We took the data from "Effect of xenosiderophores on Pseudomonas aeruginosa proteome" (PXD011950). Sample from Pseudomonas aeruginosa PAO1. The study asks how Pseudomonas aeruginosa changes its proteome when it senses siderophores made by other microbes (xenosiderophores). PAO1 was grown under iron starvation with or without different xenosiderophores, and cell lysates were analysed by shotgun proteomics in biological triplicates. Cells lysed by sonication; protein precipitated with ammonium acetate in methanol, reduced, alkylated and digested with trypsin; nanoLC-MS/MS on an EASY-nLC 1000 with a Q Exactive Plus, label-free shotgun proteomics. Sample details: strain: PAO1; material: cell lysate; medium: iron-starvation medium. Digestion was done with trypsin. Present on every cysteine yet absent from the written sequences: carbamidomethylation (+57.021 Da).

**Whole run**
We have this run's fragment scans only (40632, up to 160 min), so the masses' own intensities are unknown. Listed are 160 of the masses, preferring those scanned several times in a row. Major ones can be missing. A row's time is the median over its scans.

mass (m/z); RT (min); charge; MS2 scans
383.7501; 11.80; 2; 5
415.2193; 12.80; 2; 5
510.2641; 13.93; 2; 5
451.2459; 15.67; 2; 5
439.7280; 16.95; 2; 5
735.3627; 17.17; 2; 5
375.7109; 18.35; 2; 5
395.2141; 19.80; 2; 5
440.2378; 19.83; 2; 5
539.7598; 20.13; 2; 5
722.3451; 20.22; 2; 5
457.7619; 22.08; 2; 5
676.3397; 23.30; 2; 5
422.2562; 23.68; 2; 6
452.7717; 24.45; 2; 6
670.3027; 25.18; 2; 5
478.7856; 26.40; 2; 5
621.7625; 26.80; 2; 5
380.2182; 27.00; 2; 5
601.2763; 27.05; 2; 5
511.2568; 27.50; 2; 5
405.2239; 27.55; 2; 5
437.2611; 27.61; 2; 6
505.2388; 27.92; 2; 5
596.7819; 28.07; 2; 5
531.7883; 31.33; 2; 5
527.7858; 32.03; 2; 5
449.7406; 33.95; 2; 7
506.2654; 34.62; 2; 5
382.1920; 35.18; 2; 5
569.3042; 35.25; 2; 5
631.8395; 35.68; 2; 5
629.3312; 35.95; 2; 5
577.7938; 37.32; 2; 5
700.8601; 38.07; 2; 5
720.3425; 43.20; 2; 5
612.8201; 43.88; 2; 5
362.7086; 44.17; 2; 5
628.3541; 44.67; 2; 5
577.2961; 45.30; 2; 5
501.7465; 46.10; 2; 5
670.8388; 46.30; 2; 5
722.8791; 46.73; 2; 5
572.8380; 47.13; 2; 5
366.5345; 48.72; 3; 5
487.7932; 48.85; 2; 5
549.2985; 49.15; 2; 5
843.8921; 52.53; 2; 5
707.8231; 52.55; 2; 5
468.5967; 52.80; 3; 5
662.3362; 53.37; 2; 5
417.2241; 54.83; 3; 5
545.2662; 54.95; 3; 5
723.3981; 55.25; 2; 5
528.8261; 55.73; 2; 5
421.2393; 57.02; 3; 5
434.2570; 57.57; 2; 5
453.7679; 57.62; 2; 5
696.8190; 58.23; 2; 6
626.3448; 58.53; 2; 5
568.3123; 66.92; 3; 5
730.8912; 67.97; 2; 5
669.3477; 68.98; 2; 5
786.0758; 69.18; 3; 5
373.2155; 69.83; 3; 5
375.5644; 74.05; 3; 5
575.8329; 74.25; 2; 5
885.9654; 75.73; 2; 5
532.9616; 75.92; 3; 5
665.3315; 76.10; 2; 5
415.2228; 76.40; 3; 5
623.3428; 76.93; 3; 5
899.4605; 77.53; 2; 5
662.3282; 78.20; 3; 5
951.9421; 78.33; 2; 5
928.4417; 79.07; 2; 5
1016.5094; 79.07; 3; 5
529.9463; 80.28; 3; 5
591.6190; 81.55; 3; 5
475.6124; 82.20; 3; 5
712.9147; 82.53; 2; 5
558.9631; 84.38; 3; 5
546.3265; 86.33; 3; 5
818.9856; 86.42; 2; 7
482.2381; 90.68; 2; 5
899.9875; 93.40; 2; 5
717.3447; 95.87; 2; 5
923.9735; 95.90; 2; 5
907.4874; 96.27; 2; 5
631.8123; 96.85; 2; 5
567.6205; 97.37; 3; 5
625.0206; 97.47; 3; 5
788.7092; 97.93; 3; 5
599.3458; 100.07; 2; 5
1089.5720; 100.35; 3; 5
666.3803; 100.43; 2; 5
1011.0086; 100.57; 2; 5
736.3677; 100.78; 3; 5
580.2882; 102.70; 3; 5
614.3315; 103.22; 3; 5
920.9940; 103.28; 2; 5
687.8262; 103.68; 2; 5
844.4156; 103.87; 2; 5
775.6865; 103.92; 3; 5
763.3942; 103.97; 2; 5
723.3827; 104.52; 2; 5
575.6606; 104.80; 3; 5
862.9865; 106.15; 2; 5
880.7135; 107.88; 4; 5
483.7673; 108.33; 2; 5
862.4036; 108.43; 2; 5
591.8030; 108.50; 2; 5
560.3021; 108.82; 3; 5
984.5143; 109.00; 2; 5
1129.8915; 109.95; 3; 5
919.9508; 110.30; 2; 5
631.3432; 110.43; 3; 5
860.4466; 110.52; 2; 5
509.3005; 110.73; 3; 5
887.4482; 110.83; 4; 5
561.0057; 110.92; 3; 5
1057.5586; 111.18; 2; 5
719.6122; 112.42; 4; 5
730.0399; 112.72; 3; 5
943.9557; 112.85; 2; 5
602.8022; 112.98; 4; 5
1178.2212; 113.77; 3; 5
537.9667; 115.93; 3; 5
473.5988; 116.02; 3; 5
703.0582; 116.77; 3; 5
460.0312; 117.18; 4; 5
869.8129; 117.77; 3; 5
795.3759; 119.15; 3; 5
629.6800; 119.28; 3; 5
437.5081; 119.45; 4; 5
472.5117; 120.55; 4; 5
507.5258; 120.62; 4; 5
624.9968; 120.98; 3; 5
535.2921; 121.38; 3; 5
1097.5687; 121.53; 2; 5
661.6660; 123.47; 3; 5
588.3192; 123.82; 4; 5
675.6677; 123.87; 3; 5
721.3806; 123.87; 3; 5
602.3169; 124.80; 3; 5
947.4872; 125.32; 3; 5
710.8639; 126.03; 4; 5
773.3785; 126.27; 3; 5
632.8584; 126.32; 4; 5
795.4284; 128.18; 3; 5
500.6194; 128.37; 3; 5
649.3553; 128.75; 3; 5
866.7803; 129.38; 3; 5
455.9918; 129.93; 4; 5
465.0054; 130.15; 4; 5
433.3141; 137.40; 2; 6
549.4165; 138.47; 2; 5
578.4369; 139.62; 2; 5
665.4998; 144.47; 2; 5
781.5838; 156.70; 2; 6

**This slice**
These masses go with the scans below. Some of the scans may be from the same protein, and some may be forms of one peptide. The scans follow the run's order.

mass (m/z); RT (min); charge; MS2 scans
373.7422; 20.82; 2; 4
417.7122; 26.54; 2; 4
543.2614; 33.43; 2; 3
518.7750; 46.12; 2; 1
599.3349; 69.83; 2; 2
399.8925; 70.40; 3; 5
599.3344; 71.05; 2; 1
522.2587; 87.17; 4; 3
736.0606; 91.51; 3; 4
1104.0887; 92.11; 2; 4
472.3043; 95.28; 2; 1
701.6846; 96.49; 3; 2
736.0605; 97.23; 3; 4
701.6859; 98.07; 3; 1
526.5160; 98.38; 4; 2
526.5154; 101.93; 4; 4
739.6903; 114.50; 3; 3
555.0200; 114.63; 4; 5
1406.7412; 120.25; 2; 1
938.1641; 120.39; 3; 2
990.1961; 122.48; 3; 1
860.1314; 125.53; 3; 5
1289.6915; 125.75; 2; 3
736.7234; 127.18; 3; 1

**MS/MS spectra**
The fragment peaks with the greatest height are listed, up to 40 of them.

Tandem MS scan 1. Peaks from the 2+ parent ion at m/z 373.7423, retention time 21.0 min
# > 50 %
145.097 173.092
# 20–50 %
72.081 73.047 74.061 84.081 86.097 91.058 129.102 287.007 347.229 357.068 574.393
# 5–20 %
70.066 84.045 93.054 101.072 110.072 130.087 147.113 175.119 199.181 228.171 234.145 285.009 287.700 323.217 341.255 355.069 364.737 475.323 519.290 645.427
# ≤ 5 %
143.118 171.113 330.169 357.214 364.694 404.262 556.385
Leading candidate: TAVKLSK
Conf.: 99%
Runners-up: none found
Protein: Aspartate ammonia-lyase (aspA, Q9HTD7)
Annotation: {"immonium V": 72.081, "a1": 74.061, "immonium K-NH3": 84.081, "immonium L/I": 86.097, "y1-H2O": 129.102, "y1-NH3": 130.087, "AV-CO internal": 143.118, "a2": 145.097, "y1": 147.113, "AV internal": 171.113, "b2": 173.092, "VK internal": 228.171, "y2": 234.145, "y5 2+": 287.700, "y6 2+": 323.217, "VKL internal": 341.255, "y3": 347.229, "p-H2O 2+": 364.737, "y4": 475.323, "y5-H2O": 556.385, "y5": 574.393, "y6": 645.427}

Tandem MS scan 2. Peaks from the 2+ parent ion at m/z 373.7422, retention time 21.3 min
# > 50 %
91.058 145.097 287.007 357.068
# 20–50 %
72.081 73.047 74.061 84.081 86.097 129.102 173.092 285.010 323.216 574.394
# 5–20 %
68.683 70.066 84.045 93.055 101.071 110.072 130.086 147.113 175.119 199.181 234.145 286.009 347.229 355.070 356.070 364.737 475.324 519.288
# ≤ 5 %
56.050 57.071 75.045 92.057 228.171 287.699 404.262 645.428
The same precursor as scan 1 and at about the same time. Recurring here: scan 1's y1, y2, y3, y4, y5, y5 2+, y6 and y6 2+.
Leading candidate: TAVKLSK
Conf.: 99%
Runners-up: none found
Protein: Aspartate ammonia-lyase (aspA, Q9HTD7)
Annotation: {"immonium V": 72.081, "a1": 74.061, "immonium K-NH3": 84.081, "immonium L/I": 86.097, "y1-H2O": 129.102, "y1-NH3": 130.086, "a2": 145.097, "y1": 147.113, "b2": 173.092, "VK internal": 228.171, "y2": 234.145, "y5 2+": 287.699, "y6 2+": 323.216, "y3": 347.229, "p-H2O 2+": 364.737, "y4": 475.324, "y5": 574.394, "y6": 645.428}

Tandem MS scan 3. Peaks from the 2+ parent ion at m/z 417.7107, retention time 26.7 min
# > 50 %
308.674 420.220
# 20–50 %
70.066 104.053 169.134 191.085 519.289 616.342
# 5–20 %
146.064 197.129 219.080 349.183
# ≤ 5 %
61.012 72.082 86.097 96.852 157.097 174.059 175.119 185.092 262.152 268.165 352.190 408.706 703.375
Leading candidate: MSPVASSR
Conf.: 99%
Runners-up: none found
Protein: Aspartate ammonia-lyase (aspA, Q9HTD7)
Annotation: {"immonium P": 70.066, "immonium V": 72.082, "immonium M": 104.053, "SP-CO internal": 157.097, "PV-CO internal": 169.134, "y1": 175.119, "SP internal": 185.092, "a2": 191.085, "PV internal": 197.129, "b2": 219.080, "y2": 262.152, "PVA internal": 268.165, "y6 2+": 308.674, "y3": 349.183, "y7 2+": 352.190, "p-H2O 2+": 408.706, "y4": 420.220, "y5": 519.289, "y6": 616.342, "y7": 703.375}

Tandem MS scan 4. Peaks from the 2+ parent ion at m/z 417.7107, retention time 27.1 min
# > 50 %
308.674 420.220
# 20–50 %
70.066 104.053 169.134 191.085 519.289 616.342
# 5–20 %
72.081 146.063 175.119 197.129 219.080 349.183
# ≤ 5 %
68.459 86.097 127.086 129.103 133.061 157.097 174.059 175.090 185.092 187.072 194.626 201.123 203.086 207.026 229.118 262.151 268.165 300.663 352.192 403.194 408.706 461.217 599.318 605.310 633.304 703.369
The same precursor as scan 3 and at about the same time. The peaks in common include scan 3's y2, y3, y4, y5, y6, y6 2+, y7 and y7 2+.
Leading candidate: MSPVASSR
Conf.: 99%
Runners-up: none found
Protein: Aspartate ammonia-lyase (aspA, Q9HTD7)
Annotation: {"immonium P": 70.066, "immonium V": 72.081, "immonium M": 104.053, "SP-CO internal": 157.097, "PV-CO internal": 169.134, "y1": 175.119, "SP internal": 185.092, "a2": 191.085, "PV internal": 197.129, "b2": 219.080, "y2": 262.151, "PVA internal": 268.165, "y6 2+": 308.674, "y3": 349.183, "y7 2+": 352.192, "y4-NH3": 403.194, "p-H2O 2+": 408.706, "y4": 420.220, "y5": 519.289, "y6-NH3": 599.318, "y6": 616.342, "y7": 703.369}

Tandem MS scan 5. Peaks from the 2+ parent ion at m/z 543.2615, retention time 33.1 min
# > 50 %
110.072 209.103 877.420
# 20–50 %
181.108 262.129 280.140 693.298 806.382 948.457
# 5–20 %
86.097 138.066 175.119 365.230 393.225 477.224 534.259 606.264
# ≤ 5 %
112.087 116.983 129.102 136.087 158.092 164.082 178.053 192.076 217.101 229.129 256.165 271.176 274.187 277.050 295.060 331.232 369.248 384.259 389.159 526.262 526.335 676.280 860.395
Leading candidate: HAAISEACAR
Conf.: 99%
Runners-up: none found
Protein: Aspartate ammonia-lyase (aspA, Q9HTD7)
Annotation: {"immonium L/I": 86.097, "immonium H": 110.072, "immonium R-NH3": 112.087, "y1-NH3": 158.092, "y1": 175.119, "a2": 181.108, "b2": 209.103, "y2-NH3": 229.129, "AAI internal": 256.165, "b3-H2O": 262.129, "b3": 280.140, "a4": 365.230, "y3-NH3": 389.159, "b4": 393.225, "y4": 477.224, "p-H2O 2+": 534.259, "y5": 606.264, "y6": 693.298, "y7": 806.382, "y8-NH3": 860.395, "y8": 877.420, "y9": 948.457}

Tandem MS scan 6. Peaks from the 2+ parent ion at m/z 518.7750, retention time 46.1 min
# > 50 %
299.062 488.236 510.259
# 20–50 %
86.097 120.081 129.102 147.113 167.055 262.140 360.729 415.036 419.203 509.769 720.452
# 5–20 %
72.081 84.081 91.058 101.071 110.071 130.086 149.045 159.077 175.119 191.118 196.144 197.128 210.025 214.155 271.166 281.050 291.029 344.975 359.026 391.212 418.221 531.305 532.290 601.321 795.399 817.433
Leading candidate: QLGHLPEDK
Conf.: 99%
Runners-up: none found
Protein: Aspartate ammonia-lyase (aspA, Q9HTD7)
Annotation: {"immonium K-NH3": 84.081, "immonium L/I": 86.097, "a1": 101.071, "immonium H": 110.071, "y1-H2O": 129.102, "y1-NH3": 130.086, "y1": 147.113, "a2": 214.155, "y2": 262.140, "b4-H2O": 418.221, "b4-NH3": 419.203, "y4": 488.236, "p-H2O 2+": 509.769, "p-NH3 2+": 510.259, "b5-H2O": 531.305, "b5-NH3": 532.290, "y5": 601.321, "y7": 795.399}

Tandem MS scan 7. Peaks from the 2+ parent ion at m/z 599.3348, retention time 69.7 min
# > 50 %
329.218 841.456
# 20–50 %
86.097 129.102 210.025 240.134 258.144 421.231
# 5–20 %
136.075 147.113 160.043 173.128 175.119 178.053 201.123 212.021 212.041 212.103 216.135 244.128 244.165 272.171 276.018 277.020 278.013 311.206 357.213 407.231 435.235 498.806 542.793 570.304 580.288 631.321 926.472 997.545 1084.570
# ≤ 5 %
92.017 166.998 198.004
Leading candidate: LSGVPLSHYPK
Conf.: 99%
Runners-up: none found
Protein: Aspartate ammonia-lyase (aspA, Q9HTD7)
Annotation: {"immonium L/I": 86.097, "y1-H2O": 129.102, "immonium Y": 136.075, "y1": 147.113, "a2": 173.128, "b2": 201.123, "b3-H2O": 240.134, "SGV internal": 244.128, "y2": 244.165, "b3": 258.144, "a4": 329.218, "b4": 357.213, "y3": 407.231, "y7 2+": 421.231, "PLSH internal": 435.235, "y10 2+": 542.793, "y5": 631.321, "y7": 841.456, "y9": 997.545, "y10": 1084.570}

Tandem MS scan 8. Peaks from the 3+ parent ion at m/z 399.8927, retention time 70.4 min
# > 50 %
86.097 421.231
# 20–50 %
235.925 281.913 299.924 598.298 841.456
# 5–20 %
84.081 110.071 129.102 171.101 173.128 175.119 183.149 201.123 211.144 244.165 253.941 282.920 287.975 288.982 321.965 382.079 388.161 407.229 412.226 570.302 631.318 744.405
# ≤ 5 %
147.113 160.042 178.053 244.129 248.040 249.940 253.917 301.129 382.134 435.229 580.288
Same neutral mass as scan 7, in a different charge state. The peaks in common include that scan's b2, y1, y2, y3, y5, y7 and y7 2+.
Leading candidate: LSGVPLSHYPK
Conf.: 99%
Runners-up: none found
Protein: Aspartate ammonia-lyase (aspA, Q9HTD7)
Annotation: {"immonium K-NH3": 84.081, "immonium L/I": 86.097, "immonium H": 110.071, "y1-H2O": 129.102, "y1": 147.113, "a2": 173.128, "PL-CO internal": 183.149, "b2": 201.123, "PL internal": 211.144, "SGV internal": 244.129, "y2": 244.165, "HY internal": 301.129, "SHY internal": 388.161, "y3": 407.229, "y7-H2O 2+": 412.226, "y7 2+": 421.231, "PLSHY internal": 598.298, "y5": 631.318, "y6": 744.405, "y7": 841.456}

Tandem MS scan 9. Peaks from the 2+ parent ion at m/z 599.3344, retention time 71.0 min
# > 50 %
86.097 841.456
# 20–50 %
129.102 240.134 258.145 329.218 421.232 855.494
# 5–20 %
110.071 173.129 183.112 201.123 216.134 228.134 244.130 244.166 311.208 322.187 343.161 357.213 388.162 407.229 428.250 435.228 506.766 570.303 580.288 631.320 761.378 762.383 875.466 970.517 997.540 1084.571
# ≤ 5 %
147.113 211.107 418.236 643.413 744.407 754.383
Same precursor as scan 7. Recurring here: that scan's y1, y2, y3, y5, y7, y7 2+, y9 and y10.
Leading candidate: LSGVPLSHYPK
Conf.: 99%
Runners-up: none found
Protein: Aspartate ammonia-lyase (aspA, Q9HTD7)
Annotation: {"immonium L/I": 86.097, "immonium H": 110.071, "y1-H2O": 129.102, "y1": 147.113, "a2": 173.129, "b2-H2O": 183.112, "b2": 201.123, "b3-H2O": 240.134, "SGV internal": 244.130, "y2": 244.166, "b3": 258.145, "a4": 329.218, "b4": 357.213, "SHY internal": 388.162, "y3": 407.229, "y7 2+": 421.232, "y5": 631.320, "y6": 744.407, "y7": 841.456, "y9": 997.540, "y10": 1084.571}

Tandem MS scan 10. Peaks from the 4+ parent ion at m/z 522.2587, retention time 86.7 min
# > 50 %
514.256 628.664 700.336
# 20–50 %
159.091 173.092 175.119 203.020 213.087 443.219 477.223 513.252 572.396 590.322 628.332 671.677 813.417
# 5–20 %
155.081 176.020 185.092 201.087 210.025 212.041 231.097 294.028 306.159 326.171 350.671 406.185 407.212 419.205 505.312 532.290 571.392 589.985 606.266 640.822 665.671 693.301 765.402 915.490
Relative to scan 5, the neutral mass is about 1000.50 Da heavier. Recurring here: that scan's y1, y4, y5 and y6.
Leading candidate: (-17.03)-QLGHLPEDKHAAISEACAR
Conf.: 90%
Runners-up: none found
Protein: Aspartate ammonia-lyase (aspA, Q9HTD7)
Annotation: {"y1": 175.119, "y3": 406.185, "b4": 419.205, "y4": 477.223, "b5": 532.290, "y5": 606.266, "b12 2+": 640.822, "y6": 693.301}

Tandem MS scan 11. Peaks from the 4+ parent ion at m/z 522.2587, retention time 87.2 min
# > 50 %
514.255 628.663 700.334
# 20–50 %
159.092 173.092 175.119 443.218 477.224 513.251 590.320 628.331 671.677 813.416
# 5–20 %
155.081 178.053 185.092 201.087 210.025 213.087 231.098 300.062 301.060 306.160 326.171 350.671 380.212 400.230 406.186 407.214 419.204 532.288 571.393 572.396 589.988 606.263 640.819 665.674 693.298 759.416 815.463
Same precursor as scan 10 and at about the same time. Recurring here: scan 10's b4, b5, b12 2+, y1, y3, y4, y5 and y6.
Leading candidate: (-17.03)-QLGHLPEDKHAAISEACAR
Conf.: 90%
Runners-up: none found
Protein: Aspartate ammonia-lyase (aspA, Q9HTD7)
Annotation: {"y1": 175.119, "y3": 406.186, "b4": 419.204, "y4": 477.224, "b5": 532.288, "y5": 606.263, "b12 2+": 640.819, "y6": 693.298}

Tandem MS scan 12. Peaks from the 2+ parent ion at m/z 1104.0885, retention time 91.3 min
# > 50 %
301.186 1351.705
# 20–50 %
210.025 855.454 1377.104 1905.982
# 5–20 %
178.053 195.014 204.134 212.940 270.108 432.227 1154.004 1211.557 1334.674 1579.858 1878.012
Leading candidate: TGINEINLPPRQPGSSIMPGK with an M+1 precursor
Conf.: 60%
Runners-up: none found
Protein: Aspartate ammonia-lyase (aspA, Q9HTD7), if the peptide is right
Annotation: {"y2": 204.134, "y3": 301.186, "y4": 432.227, "b8": 855.454, "y13-NH3": 1334.674, "y13": 1351.705, "b18": 1905.982}

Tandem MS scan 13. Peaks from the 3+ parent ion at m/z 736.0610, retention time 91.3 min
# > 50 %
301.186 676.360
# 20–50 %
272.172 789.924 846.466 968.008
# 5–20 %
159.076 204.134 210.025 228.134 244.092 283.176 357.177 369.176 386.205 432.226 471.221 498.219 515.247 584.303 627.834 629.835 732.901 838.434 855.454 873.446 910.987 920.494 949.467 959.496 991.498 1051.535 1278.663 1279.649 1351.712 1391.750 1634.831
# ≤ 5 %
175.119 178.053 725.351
Leading candidate: TGINEINLPPRQPGSSIMPGK
Conf.: 99%
Runners-up: none found
Protein: Aspartate ammonia-lyase (aspA, Q9HTD7)
Annotation: {"b2": 159.076, "y2": 204.134, "IN internal": 228.134, "NE internal": 244.092, "y3-H2O": 283.176, "y3": 301.186, "INE internal": 357.177, "b4-NH3": 369.176, "b4": 386.205, "y4": 432.226, "NEIN internal": 471.221, "b5-NH3": 498.219, "b5": 515.247, "y12 2+": 627.834, "y13 2+": 676.360, "b7-NH3": 725.351, "y14 2+": 732.901, "y15 2+": 789.924, "b8-NH3": 838.434, "y16 2+": 846.466, "b8": 855.454, "y9": 873.446, "y17 2+": 910.987, "y18-NH3 2+": 959.496, "y18 2+": 968.008, "y13": 1351.712}

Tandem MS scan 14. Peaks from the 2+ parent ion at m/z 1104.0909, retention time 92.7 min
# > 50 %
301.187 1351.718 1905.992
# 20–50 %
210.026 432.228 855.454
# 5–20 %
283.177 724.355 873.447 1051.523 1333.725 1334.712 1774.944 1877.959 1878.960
Leading candidate: TGINEINLPPRQPGSSIMPGK with an M+1 precursor
Conf.: 60%
Runners-up: none found
Protein: Aspartate ammonia-lyase (aspA, Q9HTD7), if the peptide is right
Annotation: {"y3-H2O": 283.177, "y3": 301.187, "y4": 432.228, "b7-H2O": 724.355, "b8": 855.454, "y9": 873.447, "b12": 1333.725, "y13": 1351.718, "b17": 1774.944, "b18": 1905.992}

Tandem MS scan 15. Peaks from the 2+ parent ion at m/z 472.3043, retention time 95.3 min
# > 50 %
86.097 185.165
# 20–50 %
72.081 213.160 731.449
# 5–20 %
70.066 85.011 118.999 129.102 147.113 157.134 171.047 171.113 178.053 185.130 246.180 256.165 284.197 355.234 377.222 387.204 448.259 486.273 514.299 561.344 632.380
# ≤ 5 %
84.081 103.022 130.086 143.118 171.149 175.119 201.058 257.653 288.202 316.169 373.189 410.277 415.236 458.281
Leading candidate: LVVALAMVK
Conf.: 99%
Runners-up: none found
Protein: Aspartate ammonia-lyase (aspA, Q9HTD7)
Annotation: {"immonium V": 72.081, "immonium K-NH3": 84.081, "immonium L/I": 86.097, "y1-H2O": 129.102, "y1-NH3": 130.086, "VA-CO internal": 143.118, "y1": 147.113, "AL-CO internal": 157.134, "VA internal": 171.113, "AL internal": 185.130, "a2": 185.165, "b2": 213.160, "y2": 246.180, "ALA internal": 256.165, "VAL internal": 284.197, "LAM internal": 316.169, "VALA internal": 355.234, "y3": 377.222, "ALAM internal": 387.204, "LAMV internal": 415.236, "y4": 448.259, "y5": 561.344, "y6": 632.380, "y7": 731.449}

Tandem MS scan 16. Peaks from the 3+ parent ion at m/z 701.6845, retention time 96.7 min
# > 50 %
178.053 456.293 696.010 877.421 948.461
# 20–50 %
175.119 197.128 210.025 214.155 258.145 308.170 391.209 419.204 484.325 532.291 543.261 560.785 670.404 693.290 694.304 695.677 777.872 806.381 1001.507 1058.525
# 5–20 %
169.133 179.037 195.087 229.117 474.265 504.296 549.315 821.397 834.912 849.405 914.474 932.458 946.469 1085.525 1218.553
Compared with scan 10, the neutral mass is about 17.03 Da heavier. The peaks in common include scan 10's y1 and y6. Moved by the same mass: scan 10's b5 to 549.315.
Leading candidate: QLGHLPEDKHAAISEACAR
Conf.: 90%
Runners-up: none found
Protein: Aspartate ammonia-lyase (aspA, Q9HTD7)
Annotation: {"y1": 175.119, "y3-NH3 2+": 195.087, "a2": 214.155, "LGH internal": 308.170, "b4-NH3": 419.204, "b5-NH3": 532.291, "y10 2+": 543.261, "b5": 549.315, "y6": 693.290, "p-H2O 3+": 695.677, "p-NH3 3+": 696.010, "y14 2+": 777.872, "y7": 806.381, "y8": 877.421, "y9": 948.461, "b9-NH3": 1001.507, "y10": 1085.525}

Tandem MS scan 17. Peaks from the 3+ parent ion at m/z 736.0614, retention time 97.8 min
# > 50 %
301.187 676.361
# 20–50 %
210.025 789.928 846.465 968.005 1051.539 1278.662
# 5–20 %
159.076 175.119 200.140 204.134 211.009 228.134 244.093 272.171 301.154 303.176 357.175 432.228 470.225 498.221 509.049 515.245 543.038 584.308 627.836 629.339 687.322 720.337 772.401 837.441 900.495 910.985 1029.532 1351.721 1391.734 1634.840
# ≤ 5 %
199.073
Same precursor as scan 13, but 6 min later. The peaks in common include that scan's y4, y12 2+, y13, y13 2+, y15 2+, y16 2+, y17 2+ and y18 2+.
Leading candidate: TGINEINLPPRQPGSSIMPGK
Conf.: 99%
Runners-up: none found
Protein: Aspartate ammonia-lyase (aspA, Q9HTD7)
Annotation: {"b2": 159.076, "IN-CO internal": 200.140, "y2": 204.134, "IN internal": 228.134, "NE internal": 244.093, "y3": 301.187, "INE internal": 357.175, "y4": 432.228, "b5-NH3": 498.221, "b5": 515.245, "y12 2+": 627.836, "y13 2+": 676.361, "y15 2+": 789.928, "b8-H2O": 837.441, "y16 2+": 846.465, "y17 2+": 910.985, "y18 2+": 968.005, "y13": 1351.721}

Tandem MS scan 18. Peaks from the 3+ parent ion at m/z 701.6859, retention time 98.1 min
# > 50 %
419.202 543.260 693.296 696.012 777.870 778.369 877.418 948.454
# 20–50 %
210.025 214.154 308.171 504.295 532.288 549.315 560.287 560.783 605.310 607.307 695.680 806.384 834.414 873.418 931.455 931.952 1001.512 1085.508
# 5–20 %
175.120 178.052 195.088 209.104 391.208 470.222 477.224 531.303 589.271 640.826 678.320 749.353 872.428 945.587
The same precursor as scan 16. Shared peaks include scan 16's y1, y6, y7, y8, y9, y10, y10 2+ and y14 2+.
Leading candidate: QLGHLPEDKHAAISEACAR
Conf.: 99%
Runners-up: none found
Protein: Aspartate ammonia-lyase (aspA, Q9HTD7)
Annotation: {"y1": 175.120, "GH internal": 195.088, "HA internal": 209.104, "a2": 214.154, "LGH internal": 308.171, "b4-NH3": 419.202, "PEDK internal": 470.222, "y4": 477.224, "b5-H2O": 531.303, "b5-NH3": 532.288, "y10 2+": 543.260, "b5": 549.315, "b11-NH3 2+": 605.310, "y11 2+": 607.307, "b12-NH3 2+": 640.826, "PEDKHA internal": 678.320, "y6": 693.296, "p-H2O 3+": 695.680, "p-NH3 3+": 696.012, "y14 2+": 777.870, "y14 2+ iso1": 778.369, "y7": 806.384, "y15 2+": 834.414, "b8-H2O": 872.428, "b8-NH3": 873.418, "y8": 877.418, "y17 2+": 931.455, "y17 2+ iso1": 931.952, "y9": 948.454, "b9-NH3": 1001.512, "y10": 1085.508}

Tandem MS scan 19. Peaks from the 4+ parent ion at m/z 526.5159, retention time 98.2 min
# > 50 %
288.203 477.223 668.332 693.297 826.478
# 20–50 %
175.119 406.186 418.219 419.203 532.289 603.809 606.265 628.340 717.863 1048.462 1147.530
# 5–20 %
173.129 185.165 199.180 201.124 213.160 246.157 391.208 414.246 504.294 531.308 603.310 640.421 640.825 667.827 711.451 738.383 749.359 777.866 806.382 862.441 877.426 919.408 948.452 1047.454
Same neutral mass as scan 18, in a different charge state and at about the same time. The peaks in common include that scan's y1, y4, y6, y7, y8, y9 and y14 2+.
Leading candidate: QLGHLPEDKHAAISEACAR
Conf.: 99%
Runners-up: none found
Protein: Aspartate ammonia-lyase (aspA, Q9HTD7)
Annotation: {"y1": 175.119, "y2": 246.157, "y3": 406.186, "b4-H2O": 418.219, "b4-NH3": 419.203, "y4": 477.223, "b5-H2O": 531.308, "b5-NH3": 532.289, "y5": 606.265, "b12-NH3 2+": 640.825, "y6": 693.297, "y14 2+": 777.866, "y7": 806.382, "y8": 877.426, "y9": 948.452}

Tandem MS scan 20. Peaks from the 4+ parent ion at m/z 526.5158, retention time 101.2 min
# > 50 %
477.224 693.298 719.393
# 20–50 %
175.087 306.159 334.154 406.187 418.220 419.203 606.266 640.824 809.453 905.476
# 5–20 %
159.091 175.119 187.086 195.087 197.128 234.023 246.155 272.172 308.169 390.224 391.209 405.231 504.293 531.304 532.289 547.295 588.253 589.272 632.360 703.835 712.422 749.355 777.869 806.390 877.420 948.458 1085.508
Same precursor as scan 19, but 3 min later. The peaks in common include that scan's y2, y3, y4, y5, y6, y8, y9 and y14 2+.
Leading candidate: QLGHLPEDKHAAISEACAR
Conf.: 99%
Runners-up: none found
Protein: Aspartate ammonia-lyase (aspA, Q9HTD7)
Annotation: {"y1": 175.119, "GH internal": 195.087, "y2": 246.155, "LGH internal": 308.169, "y3": 406.187, "b4-H2O": 418.220, "b4-NH3": 419.203, "y4": 477.224, "b5-H2O": 531.304, "b5-NH3": 532.289, "y5-H2O": 588.253, "y5": 606.266, "b12-NH3 2+": 640.824, "y6": 693.298, "y14 2+": 777.869, "y8": 877.420, "y9": 948.458, "y10": 1085.508}

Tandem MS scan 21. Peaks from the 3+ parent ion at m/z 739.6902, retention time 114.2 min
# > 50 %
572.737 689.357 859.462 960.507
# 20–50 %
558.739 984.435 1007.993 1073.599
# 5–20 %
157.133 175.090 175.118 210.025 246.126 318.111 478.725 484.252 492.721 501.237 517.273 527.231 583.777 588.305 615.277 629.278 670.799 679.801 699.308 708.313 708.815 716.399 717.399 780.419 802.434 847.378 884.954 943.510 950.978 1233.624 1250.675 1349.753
Leading candidate: AMDMLREHCITGITANVER
Conf.: 99%
Runners-up: none found
Protein: Aspartate ammonia-lyase (aspA, Q9HTD7)
Annotation: {"a2": 175.090, "y1": 175.118, "b3": 318.111, "b8 2+": 492.721, "y4": 517.273, "b9 2+": 572.737, "y5": 588.305, "b10 2+": 629.278, "b11-H2O 2+": 670.799, "b11 2+": 679.801, "y6": 689.357, "b12-H2O 2+": 699.308, "b12 2+": 708.313, "b12 2+ iso1": 708.815, "y7": 802.434, "b7": 847.378, "y8": 859.462, "y15 2+": 884.954, "y9": 960.507, "b8": 984.435, "y17 2+": 1007.993, "y10": 1073.599, "y11": 1233.624}

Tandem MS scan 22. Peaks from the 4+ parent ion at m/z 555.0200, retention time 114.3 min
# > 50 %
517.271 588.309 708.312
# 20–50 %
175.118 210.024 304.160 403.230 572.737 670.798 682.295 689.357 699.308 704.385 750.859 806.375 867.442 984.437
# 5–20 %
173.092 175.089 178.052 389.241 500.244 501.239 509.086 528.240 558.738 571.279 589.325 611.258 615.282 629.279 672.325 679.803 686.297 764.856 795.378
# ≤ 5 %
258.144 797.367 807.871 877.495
The same neutral mass as scan 21, at another charge and at about the same time. Shared peaks include scan 21's b9 2+, b10 2+, b11 2+, b12 2+, y1, y4, y5 and y6.
Leading candidate: AMDMLREHCITGITANVER
Conf.: 99%
Runners-up: none found
Protein: Aspartate ammonia-lyase (aspA, Q9HTD7)
Annotation: {"TA internal": 173.092, "a2": 175.089, "y1": 175.118, "y2": 304.160, "y3": 403.230, "y4-NH3": 500.244, "y4": 517.271, "y5-NH3": 571.279, "b9 2+": 572.737, "y5": 588.309, "b10 2+": 629.279, "b11-H2O 2+": 670.798, "y17 3+": 672.325, "b11 2+": 679.803, "y6": 689.357, "b12-H2O 2+": 699.308, "b12 2+": 708.312, "b13 2+": 764.856, "b14-H2O 2+": 806.375, "b8": 984.437}

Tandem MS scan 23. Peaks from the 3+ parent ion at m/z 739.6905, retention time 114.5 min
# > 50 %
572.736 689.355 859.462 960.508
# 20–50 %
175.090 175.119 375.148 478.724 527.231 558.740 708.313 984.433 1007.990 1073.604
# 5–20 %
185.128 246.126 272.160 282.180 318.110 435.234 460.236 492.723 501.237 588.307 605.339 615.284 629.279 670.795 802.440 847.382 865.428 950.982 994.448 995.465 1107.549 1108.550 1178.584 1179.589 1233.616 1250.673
Same precursor as scan 21 and at about the same time. The peaks in common include that scan's y1, y5, y6, y7, y8, y9, y11 and y17 2+.
Leading candidate: AMDMLREHCITGITANVER
Conf.: 99%
Runners-up: none found
Protein: Aspartate ammonia-lyase (aspA, Q9HTD7)
Annotation: {"a2": 175.090, "y1": 175.119, "ITG internal": 272.160, "b3": 318.110, "b8 2+": 492.723, "b9 2+": 572.736, "y5": 588.307, "b10 2+": 629.279, "b11-H2O 2+": 670.795, "y6": 689.355, "b12 2+": 708.313, "y7": 802.440, "b7": 847.382, "y8": 859.462, "y9": 960.508, "b8": 984.433, "y17 2+": 1007.990, "y11": 1233.616}

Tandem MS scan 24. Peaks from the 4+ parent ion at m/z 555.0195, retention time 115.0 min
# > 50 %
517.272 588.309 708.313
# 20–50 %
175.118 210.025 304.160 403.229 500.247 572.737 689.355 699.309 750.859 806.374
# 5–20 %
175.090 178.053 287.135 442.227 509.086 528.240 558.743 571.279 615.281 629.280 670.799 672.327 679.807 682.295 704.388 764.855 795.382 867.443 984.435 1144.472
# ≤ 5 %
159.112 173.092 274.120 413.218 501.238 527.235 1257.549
Same neutral mass as scan 21, in a different charge state. Shared peaks include scan 21's b9 2+, b10 2+, b11 2+, b12 2+, y1, y4, y5 and y6.
Leading candidate: AMDMLREHCITGITANVER
Conf.: 99%
Runners-up: none found
Protein: Aspartate ammonia-lyase (aspA, Q9HTD7)
Annotation: {"TA internal": 173.092, "a2": 175.090, "y1": 175.118, "CI internal": 274.120, "y2-NH3": 287.135, "y2": 304.160, "y3": 403.229, "y4-NH3": 500.247, "y4": 517.272, "y5-NH3": 571.279, "b9 2+": 572.737, "y5": 588.309, "b10 2+": 629.280, "b11-H2O 2+": 670.799, "y17 3+": 672.327, "b11 2+": 679.807, "y6": 689.355, "b12-H2O 2+": 699.309, "b12 2+": 708.313, "b13 2+": 764.855, "b14-H2O 2+": 806.374, "b8": 984.435, "b9": 1144.472, "b10": 1257.549}

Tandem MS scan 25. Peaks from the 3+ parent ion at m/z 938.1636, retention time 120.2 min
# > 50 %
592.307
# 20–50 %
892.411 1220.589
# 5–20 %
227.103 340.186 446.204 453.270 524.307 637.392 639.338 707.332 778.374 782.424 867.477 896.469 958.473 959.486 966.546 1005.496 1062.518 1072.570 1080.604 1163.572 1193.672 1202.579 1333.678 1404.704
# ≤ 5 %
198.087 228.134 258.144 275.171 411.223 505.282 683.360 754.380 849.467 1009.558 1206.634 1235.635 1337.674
Leading candidate: LAPELLTEVNLGGTAIGTGINADPGYQK
Conf.: 99%
Runners-up: none found
Protein: Aspartate ammonia-lyase (aspA, Q9HTD7)
Annotation: {"PE internal": 227.103, "NL internal": 228.134, "y2-NH3": 258.144, "y2": 275.171, "PEL internal": 340.186, "b4": 411.223, "PGYQ internal": 446.204, "PELL internal": 453.270, "b5": 524.307, "y5": 592.307, "b6": 637.392, "PELLTE internal": 683.360, "y6": 707.332, "y7": 778.374, "b8-H2O": 849.467, "b8": 867.477, "y8": 892.411, "b9": 966.546, "y9": 1005.496, "y10": 1062.518, "y11": 1163.572, "b11": 1193.672, "y12-H2O": 1202.579, "y12": 1220.589, "y13": 1333.678, "y14": 1404.704}

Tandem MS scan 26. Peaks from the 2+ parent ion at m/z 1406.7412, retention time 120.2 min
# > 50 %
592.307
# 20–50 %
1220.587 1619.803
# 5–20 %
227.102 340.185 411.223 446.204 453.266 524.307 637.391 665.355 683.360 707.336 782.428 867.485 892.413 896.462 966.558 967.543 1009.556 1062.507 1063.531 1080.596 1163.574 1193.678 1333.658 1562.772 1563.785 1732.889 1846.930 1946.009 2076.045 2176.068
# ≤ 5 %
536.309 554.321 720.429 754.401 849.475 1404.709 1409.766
The same neutral mass as scan 25, in a different charge state and at about the same time. The peaks in common include scan 25's y5, y6, y8, y10, y11, y12, y13 and y14.
Leading candidate: LAPELLTEVNLGGTAIGTGINADPGYQK
Conf.: 99%
Runners-up: none found
Protein: Aspartate ammonia-lyase (aspA, Q9HTD7)
Annotation: {"PE internal": 227.102, "PEL internal": 340.185, "b4": 411.223, "PGYQ internal": 446.204, "b5": 524.307, "PELLT internal": 554.321, "y5": 592.307, "b6": 637.391, "PELLTE internal": 683.360, "y6": 707.336, "b7-H2O": 720.429, "b8-H2O": 849.475, "b8": 867.485, "y8": 892.413, "b9": 966.558, "y10": 1062.507, "b10": 1080.596, "y11": 1163.574, "b11": 1193.678, "y12": 1220.587, "y13": 1333.658, "y14": 1404.709, "y16": 1562.772, "y16 iso1": 1563.785, "y17": 1619.803, "y18": 1732.889, "y19": 1846.930, "y20": 1946.009, "y22": 2176.068}

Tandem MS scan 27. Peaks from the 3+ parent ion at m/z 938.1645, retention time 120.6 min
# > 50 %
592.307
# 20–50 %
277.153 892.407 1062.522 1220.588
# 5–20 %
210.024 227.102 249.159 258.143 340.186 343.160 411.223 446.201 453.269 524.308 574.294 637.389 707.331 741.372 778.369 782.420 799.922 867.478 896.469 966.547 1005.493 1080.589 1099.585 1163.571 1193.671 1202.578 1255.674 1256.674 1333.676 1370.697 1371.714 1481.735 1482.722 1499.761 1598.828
Same precursor as scan 25 and at about the same time. The peaks in common include that scan's y6, y7, y8, y9, y10, y11, y12 and y13.
Leading candidate: LAPELLTEVNLGGTAIGTGINADPGYQK
Conf.: 99%
Runners-up: none found
Protein: Aspartate ammonia-lyase (aspA, Q9HTD7)
Annotation: {"PE internal": 227.102, "y2-NH3": 258.143, "PEL internal": 340.186, "EVN internal": 343.160, "b4": 411.223, "PGYQ internal": 446.201, "PELL internal": 453.269, "b5": 524.308, "y5": 592.307, "b6": 637.389, "y6": 707.331, "y7": 778.369, "b8": 867.478, "y8": 892.407, "b9": 966.547, "y9": 1005.493, "y10": 1062.522, "b10": 1080.589, "y11": 1163.571, "b11": 1193.671, "y12-H2O": 1202.578, "y12": 1220.588, "y13": 1333.676}

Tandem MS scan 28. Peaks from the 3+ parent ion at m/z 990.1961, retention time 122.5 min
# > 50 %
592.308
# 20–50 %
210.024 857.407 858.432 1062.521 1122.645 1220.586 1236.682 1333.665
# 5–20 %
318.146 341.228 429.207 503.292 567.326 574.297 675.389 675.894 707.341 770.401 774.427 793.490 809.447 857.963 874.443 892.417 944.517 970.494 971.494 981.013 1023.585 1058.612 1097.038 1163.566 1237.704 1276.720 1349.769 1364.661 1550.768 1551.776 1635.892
Compared with scan 27, this peptide measures about 156.09 Da heavier. Recurring here: scan 27's y5, y6, y8, y10, y11, y12 and y13. Shifted by that mass: that scan's b4 to 567.326 (b5 here), b6 to 793.490 (b7 here), b8 to 1023.585 (b9 here), b9 to 1122.645 (b10 here), b10 to 1236.682 (b11 here).
Leading candidate: RLAPELLTEVNLGGTAIGTGINADPGYQK
Conf.: 99%
Runners-up: none found
Protein: Aspartate ammonia-lyase (aspA, Q9HTD7)
Annotation: {"PGY internal": 318.146, "b3": 341.228, "b9-H2O 2+": 503.292, "b5": 567.326, "y5": 592.308, "b12 2+": 675.389, "b12 2+ iso1": 675.894, "y6": 707.341, "b15-NH3 2+": 774.427, "b7": 793.490, "b16-H2O 2+": 809.447, "y18-NH3 2+": 858.432, "y8": 892.417, "b9": 1023.585, "y10": 1062.521, "b10": 1122.645, "y11": 1163.566, "y12": 1220.586, "b11": 1236.682, "y13": 1333.665, "b12": 1349.769, "b16": 1635.892}

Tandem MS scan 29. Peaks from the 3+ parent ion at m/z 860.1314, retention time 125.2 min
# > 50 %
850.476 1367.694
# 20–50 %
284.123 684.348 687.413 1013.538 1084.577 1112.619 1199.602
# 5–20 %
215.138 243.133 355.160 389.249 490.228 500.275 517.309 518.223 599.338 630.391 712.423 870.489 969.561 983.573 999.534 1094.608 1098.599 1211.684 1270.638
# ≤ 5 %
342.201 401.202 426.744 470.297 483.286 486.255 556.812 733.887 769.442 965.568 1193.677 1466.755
Leading candidate: IEKDLLGTLEVPADAYYGIQTLR
Conf.: 99%
Runners-up: none found
Protein: Aspartate ammonia-lyase (aspA, Q9HTD7)
Annotation: {"a2": 215.138, "b2": 243.133, "PAD internal": 284.123, "DLL internal": 342.201, "PADA internal": 355.160, "y3": 389.249, "GTLE internal": 401.202, "b8-H2O 2+": 426.744, "KDLL internal": 470.297, "b9-H2O 2+": 483.286, "b4": 486.255, "y4": 517.309, "PADAY internal": 518.223, "b10 2+": 556.812, "b5": 599.338, "y5": 630.391, "y12 2+": 684.348, "y6": 687.413, "b6": 712.423, "y13 2+": 733.887, "b7": 769.442, "y7": 850.476, "b8": 870.489, "b9-H2O": 965.568, "b9": 983.573, "y8": 1013.538, "y9": 1084.577, "b10-H2O": 1094.608, "b10": 1112.619, "b11-H2O": 1193.677, "y10": 1199.602, "b11": 1211.684, "y11": 1270.638, "y12": 1367.694, "y13": 1466.755}

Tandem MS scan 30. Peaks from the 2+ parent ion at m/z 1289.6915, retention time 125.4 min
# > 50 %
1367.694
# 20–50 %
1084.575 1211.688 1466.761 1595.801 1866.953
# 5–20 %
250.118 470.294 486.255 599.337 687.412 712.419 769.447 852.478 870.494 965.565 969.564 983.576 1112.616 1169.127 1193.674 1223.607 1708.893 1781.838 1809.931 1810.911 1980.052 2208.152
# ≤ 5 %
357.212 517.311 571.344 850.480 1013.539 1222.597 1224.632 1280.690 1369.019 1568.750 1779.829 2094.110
Same neutral mass as scan 29, at another charge and at about the same time. The peaks in common include scan 29's b11, y4, y6, y7, y8, y9, y12 and y13.
Leading candidate: IEKDLLGTLEVPADAYYGIQTLR
Conf.: 99%
Runners-up: none found
Protein: Aspartate ammonia-lyase (aspA, Q9HTD7)
Annotation: {"KDL internal": 357.212, "KDLL internal": 470.294, "b4": 486.255, "y4": 517.311, "a5": 571.344, "b5": 599.337, "y6": 687.412, "b6": 712.419, "b7": 769.447, "y7": 850.480, "b8-H2O": 852.478, "b8": 870.494, "b9-H2O": 965.565, "b9": 983.576, "y8": 1013.539, "y9": 1084.575, "b10": 1112.616, "b11-H2O": 1193.674, "b11": 1211.688, "y22-NH3 2+": 1224.632, "p-H2O 2+": 1280.690, "y12": 1367.694, "y13": 1466.761, "y14": 1595.801, "y15": 1708.893, "y16": 1809.931, "y17": 1866.953, "y18": 1980.052, "y20": 2208.152}

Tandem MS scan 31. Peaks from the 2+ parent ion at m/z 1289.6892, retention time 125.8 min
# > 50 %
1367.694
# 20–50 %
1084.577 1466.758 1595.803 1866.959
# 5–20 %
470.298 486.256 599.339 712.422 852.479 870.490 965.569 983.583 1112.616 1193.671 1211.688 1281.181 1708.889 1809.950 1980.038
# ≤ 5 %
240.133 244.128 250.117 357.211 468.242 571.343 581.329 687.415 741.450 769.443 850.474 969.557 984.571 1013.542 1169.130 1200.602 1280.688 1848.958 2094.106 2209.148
The same precursor as scan 30 and at about the same time. The peaks in common include that scan's y9, y12, y13, y14, y15, y16, y17 and y18.
Leading candidate: IEKDLLGTLEVPADAYYGIQTLR
Conf.: 99%
Runners-up: none found
Protein: Aspartate ammonia-lyase (aspA, Q9HTD7)
Annotation: {"KD internal": 244.128, "KDL internal": 357.211, "b4-H2O": 468.242, "KDLL internal": 470.298, "b4": 486.256, "a5": 571.343, "b5-H2O": 581.329, "b5": 599.339, "y6": 687.415, "b6": 712.422, "a7": 741.450, "b7": 769.443, "y7": 850.474, "b8-H2O": 852.479, "b8": 870.490, "b9-H2O": 965.569, "b9": 983.583, "y8": 1013.542, "y9": 1084.577, "b10": 1112.616, "b11-H2O": 1193.671, "b11": 1211.688, "p-H2O 2+": 1280.688, "p-NH3 2+": 1281.181, "y12": 1367.694, "y13": 1466.758, "y14": 1595.803, "y15": 1708.889, "y16": 1809.950, "y17-H2O": 1848.958, "y17": 1866.959, "y18": 1980.038}

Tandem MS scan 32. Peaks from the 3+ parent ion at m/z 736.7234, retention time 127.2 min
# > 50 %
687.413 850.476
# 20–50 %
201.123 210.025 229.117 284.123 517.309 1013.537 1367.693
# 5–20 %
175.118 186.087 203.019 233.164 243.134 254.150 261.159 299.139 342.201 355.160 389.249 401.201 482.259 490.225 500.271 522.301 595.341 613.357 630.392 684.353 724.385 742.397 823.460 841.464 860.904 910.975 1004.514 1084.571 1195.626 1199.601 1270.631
Relative to scan 31, the neutral mass is about 370.22 Da lighter. Recurring here: that scan's y6, y7, y8, y9 and y12. Shifted by that mass: that scan's b5 to 229.117 (b2 here), b6 to 342.201 (b3 here), b8 to 500.271 (b5 here), b9 to 613.357 (b6 here), b10 to 742.397 (b7 here).
Leading candidate: DLLGTLEVPADAYYGIQTLR
Conf.: 99%
Runners-up: none found
Protein: Aspartate ammonia-lyase (aspA, Q9HTD7)
Annotation: {"y1": 175.118, "a2": 201.123, "b2": 229.117, "LE internal": 243.134, "PAD internal": 284.123, "b3": 342.201, "PADA internal": 355.160, "y3": 389.249, "GTLE internal": 401.201, "b5-H2O": 482.259, "b5": 500.271, "y4": 517.309, "b6-H2O": 595.341, "b6": 613.357, "y5": 630.392, "y12 2+": 684.353, "y6": 687.413, "b7-H2O": 724.385, "b7": 742.397, "b8-H2O": 823.460, "b8": 841.464, "y7": 850.476, "y8": 1013.537, "y9": 1084.571, "b12": 1195.626, "y10": 1199.601, "y11": 1270.631, "y12": 1367.693}

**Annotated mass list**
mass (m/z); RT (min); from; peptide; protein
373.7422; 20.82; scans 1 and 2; TAVKLSK; aspA
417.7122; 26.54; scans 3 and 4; MSPVASSR; aspA
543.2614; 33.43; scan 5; HAAISEACAR; aspA
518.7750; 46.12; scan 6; QLGHLPEDK; aspA
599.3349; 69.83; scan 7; LSGVPLSHYPK; aspA
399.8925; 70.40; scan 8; LSGVPLSHYPK; aspA
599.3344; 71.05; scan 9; LSGVPLSHYPK; aspA
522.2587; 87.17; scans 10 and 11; (-17.03)-QLGHLPEDKHAAISEACAR; aspA
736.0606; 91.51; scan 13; TGINEINLPPRQPGSSIMPGK; aspA
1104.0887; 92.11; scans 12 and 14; TGINEINLPPRQPGSSIMPGK with an M+1 precursor (uncertain); aspA, if the peptide is right
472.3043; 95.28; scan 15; LVVALAMVK; aspA
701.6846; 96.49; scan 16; QLGHLPEDKHAAISEACAR; aspA
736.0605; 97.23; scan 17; TGINEINLPPRQPGSSIMPGK; aspA
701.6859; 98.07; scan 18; QLGHLPEDKHAAISEACAR; aspA
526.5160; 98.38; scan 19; QLGHLPEDKHAAISEACAR; aspA
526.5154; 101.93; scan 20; QLGHLPEDKHAAISEACAR; aspA
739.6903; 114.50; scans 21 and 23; AMDMLREHCITGITANVER; aspA
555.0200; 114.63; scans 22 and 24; AMDMLREHCITGITANVER; aspA
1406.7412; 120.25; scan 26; LAPELLTEVNLGGTAIGTGINADPGYQK; aspA
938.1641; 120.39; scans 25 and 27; LAPELLTEVNLGGTAIGTGINADPGYQK; aspA
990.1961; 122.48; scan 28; RLAPELLTEVNLGGTAIGTGINADPGYQK; aspA
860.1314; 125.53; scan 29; IEKDLLGTLEVPADAYYGIQTLR; aspA
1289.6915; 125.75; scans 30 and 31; IEKDLLGTLEVPADAYYGIQTLR; aspA
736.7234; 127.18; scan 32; DLLGTLEVPADAYYGIQTLR; aspA

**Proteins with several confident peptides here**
- Scans 1, 2, 3, 4, 5, 6, 7, 8, 9, 10, 11, 13, 15, 16, 17, 18, 19, 20, 21, 22, 23, 24, 25, 26, 27, 28, 29, 30, 31 and 32: 13 peptides of Aspartate ammonia-lyase (aspA, Q9HTD7). These scans cover residues 1-31, 38-57, 66-84, 221-249, 289-295, 309-329 and 384-402 of its 474 residues. Scans 12 and 14 may belong here too.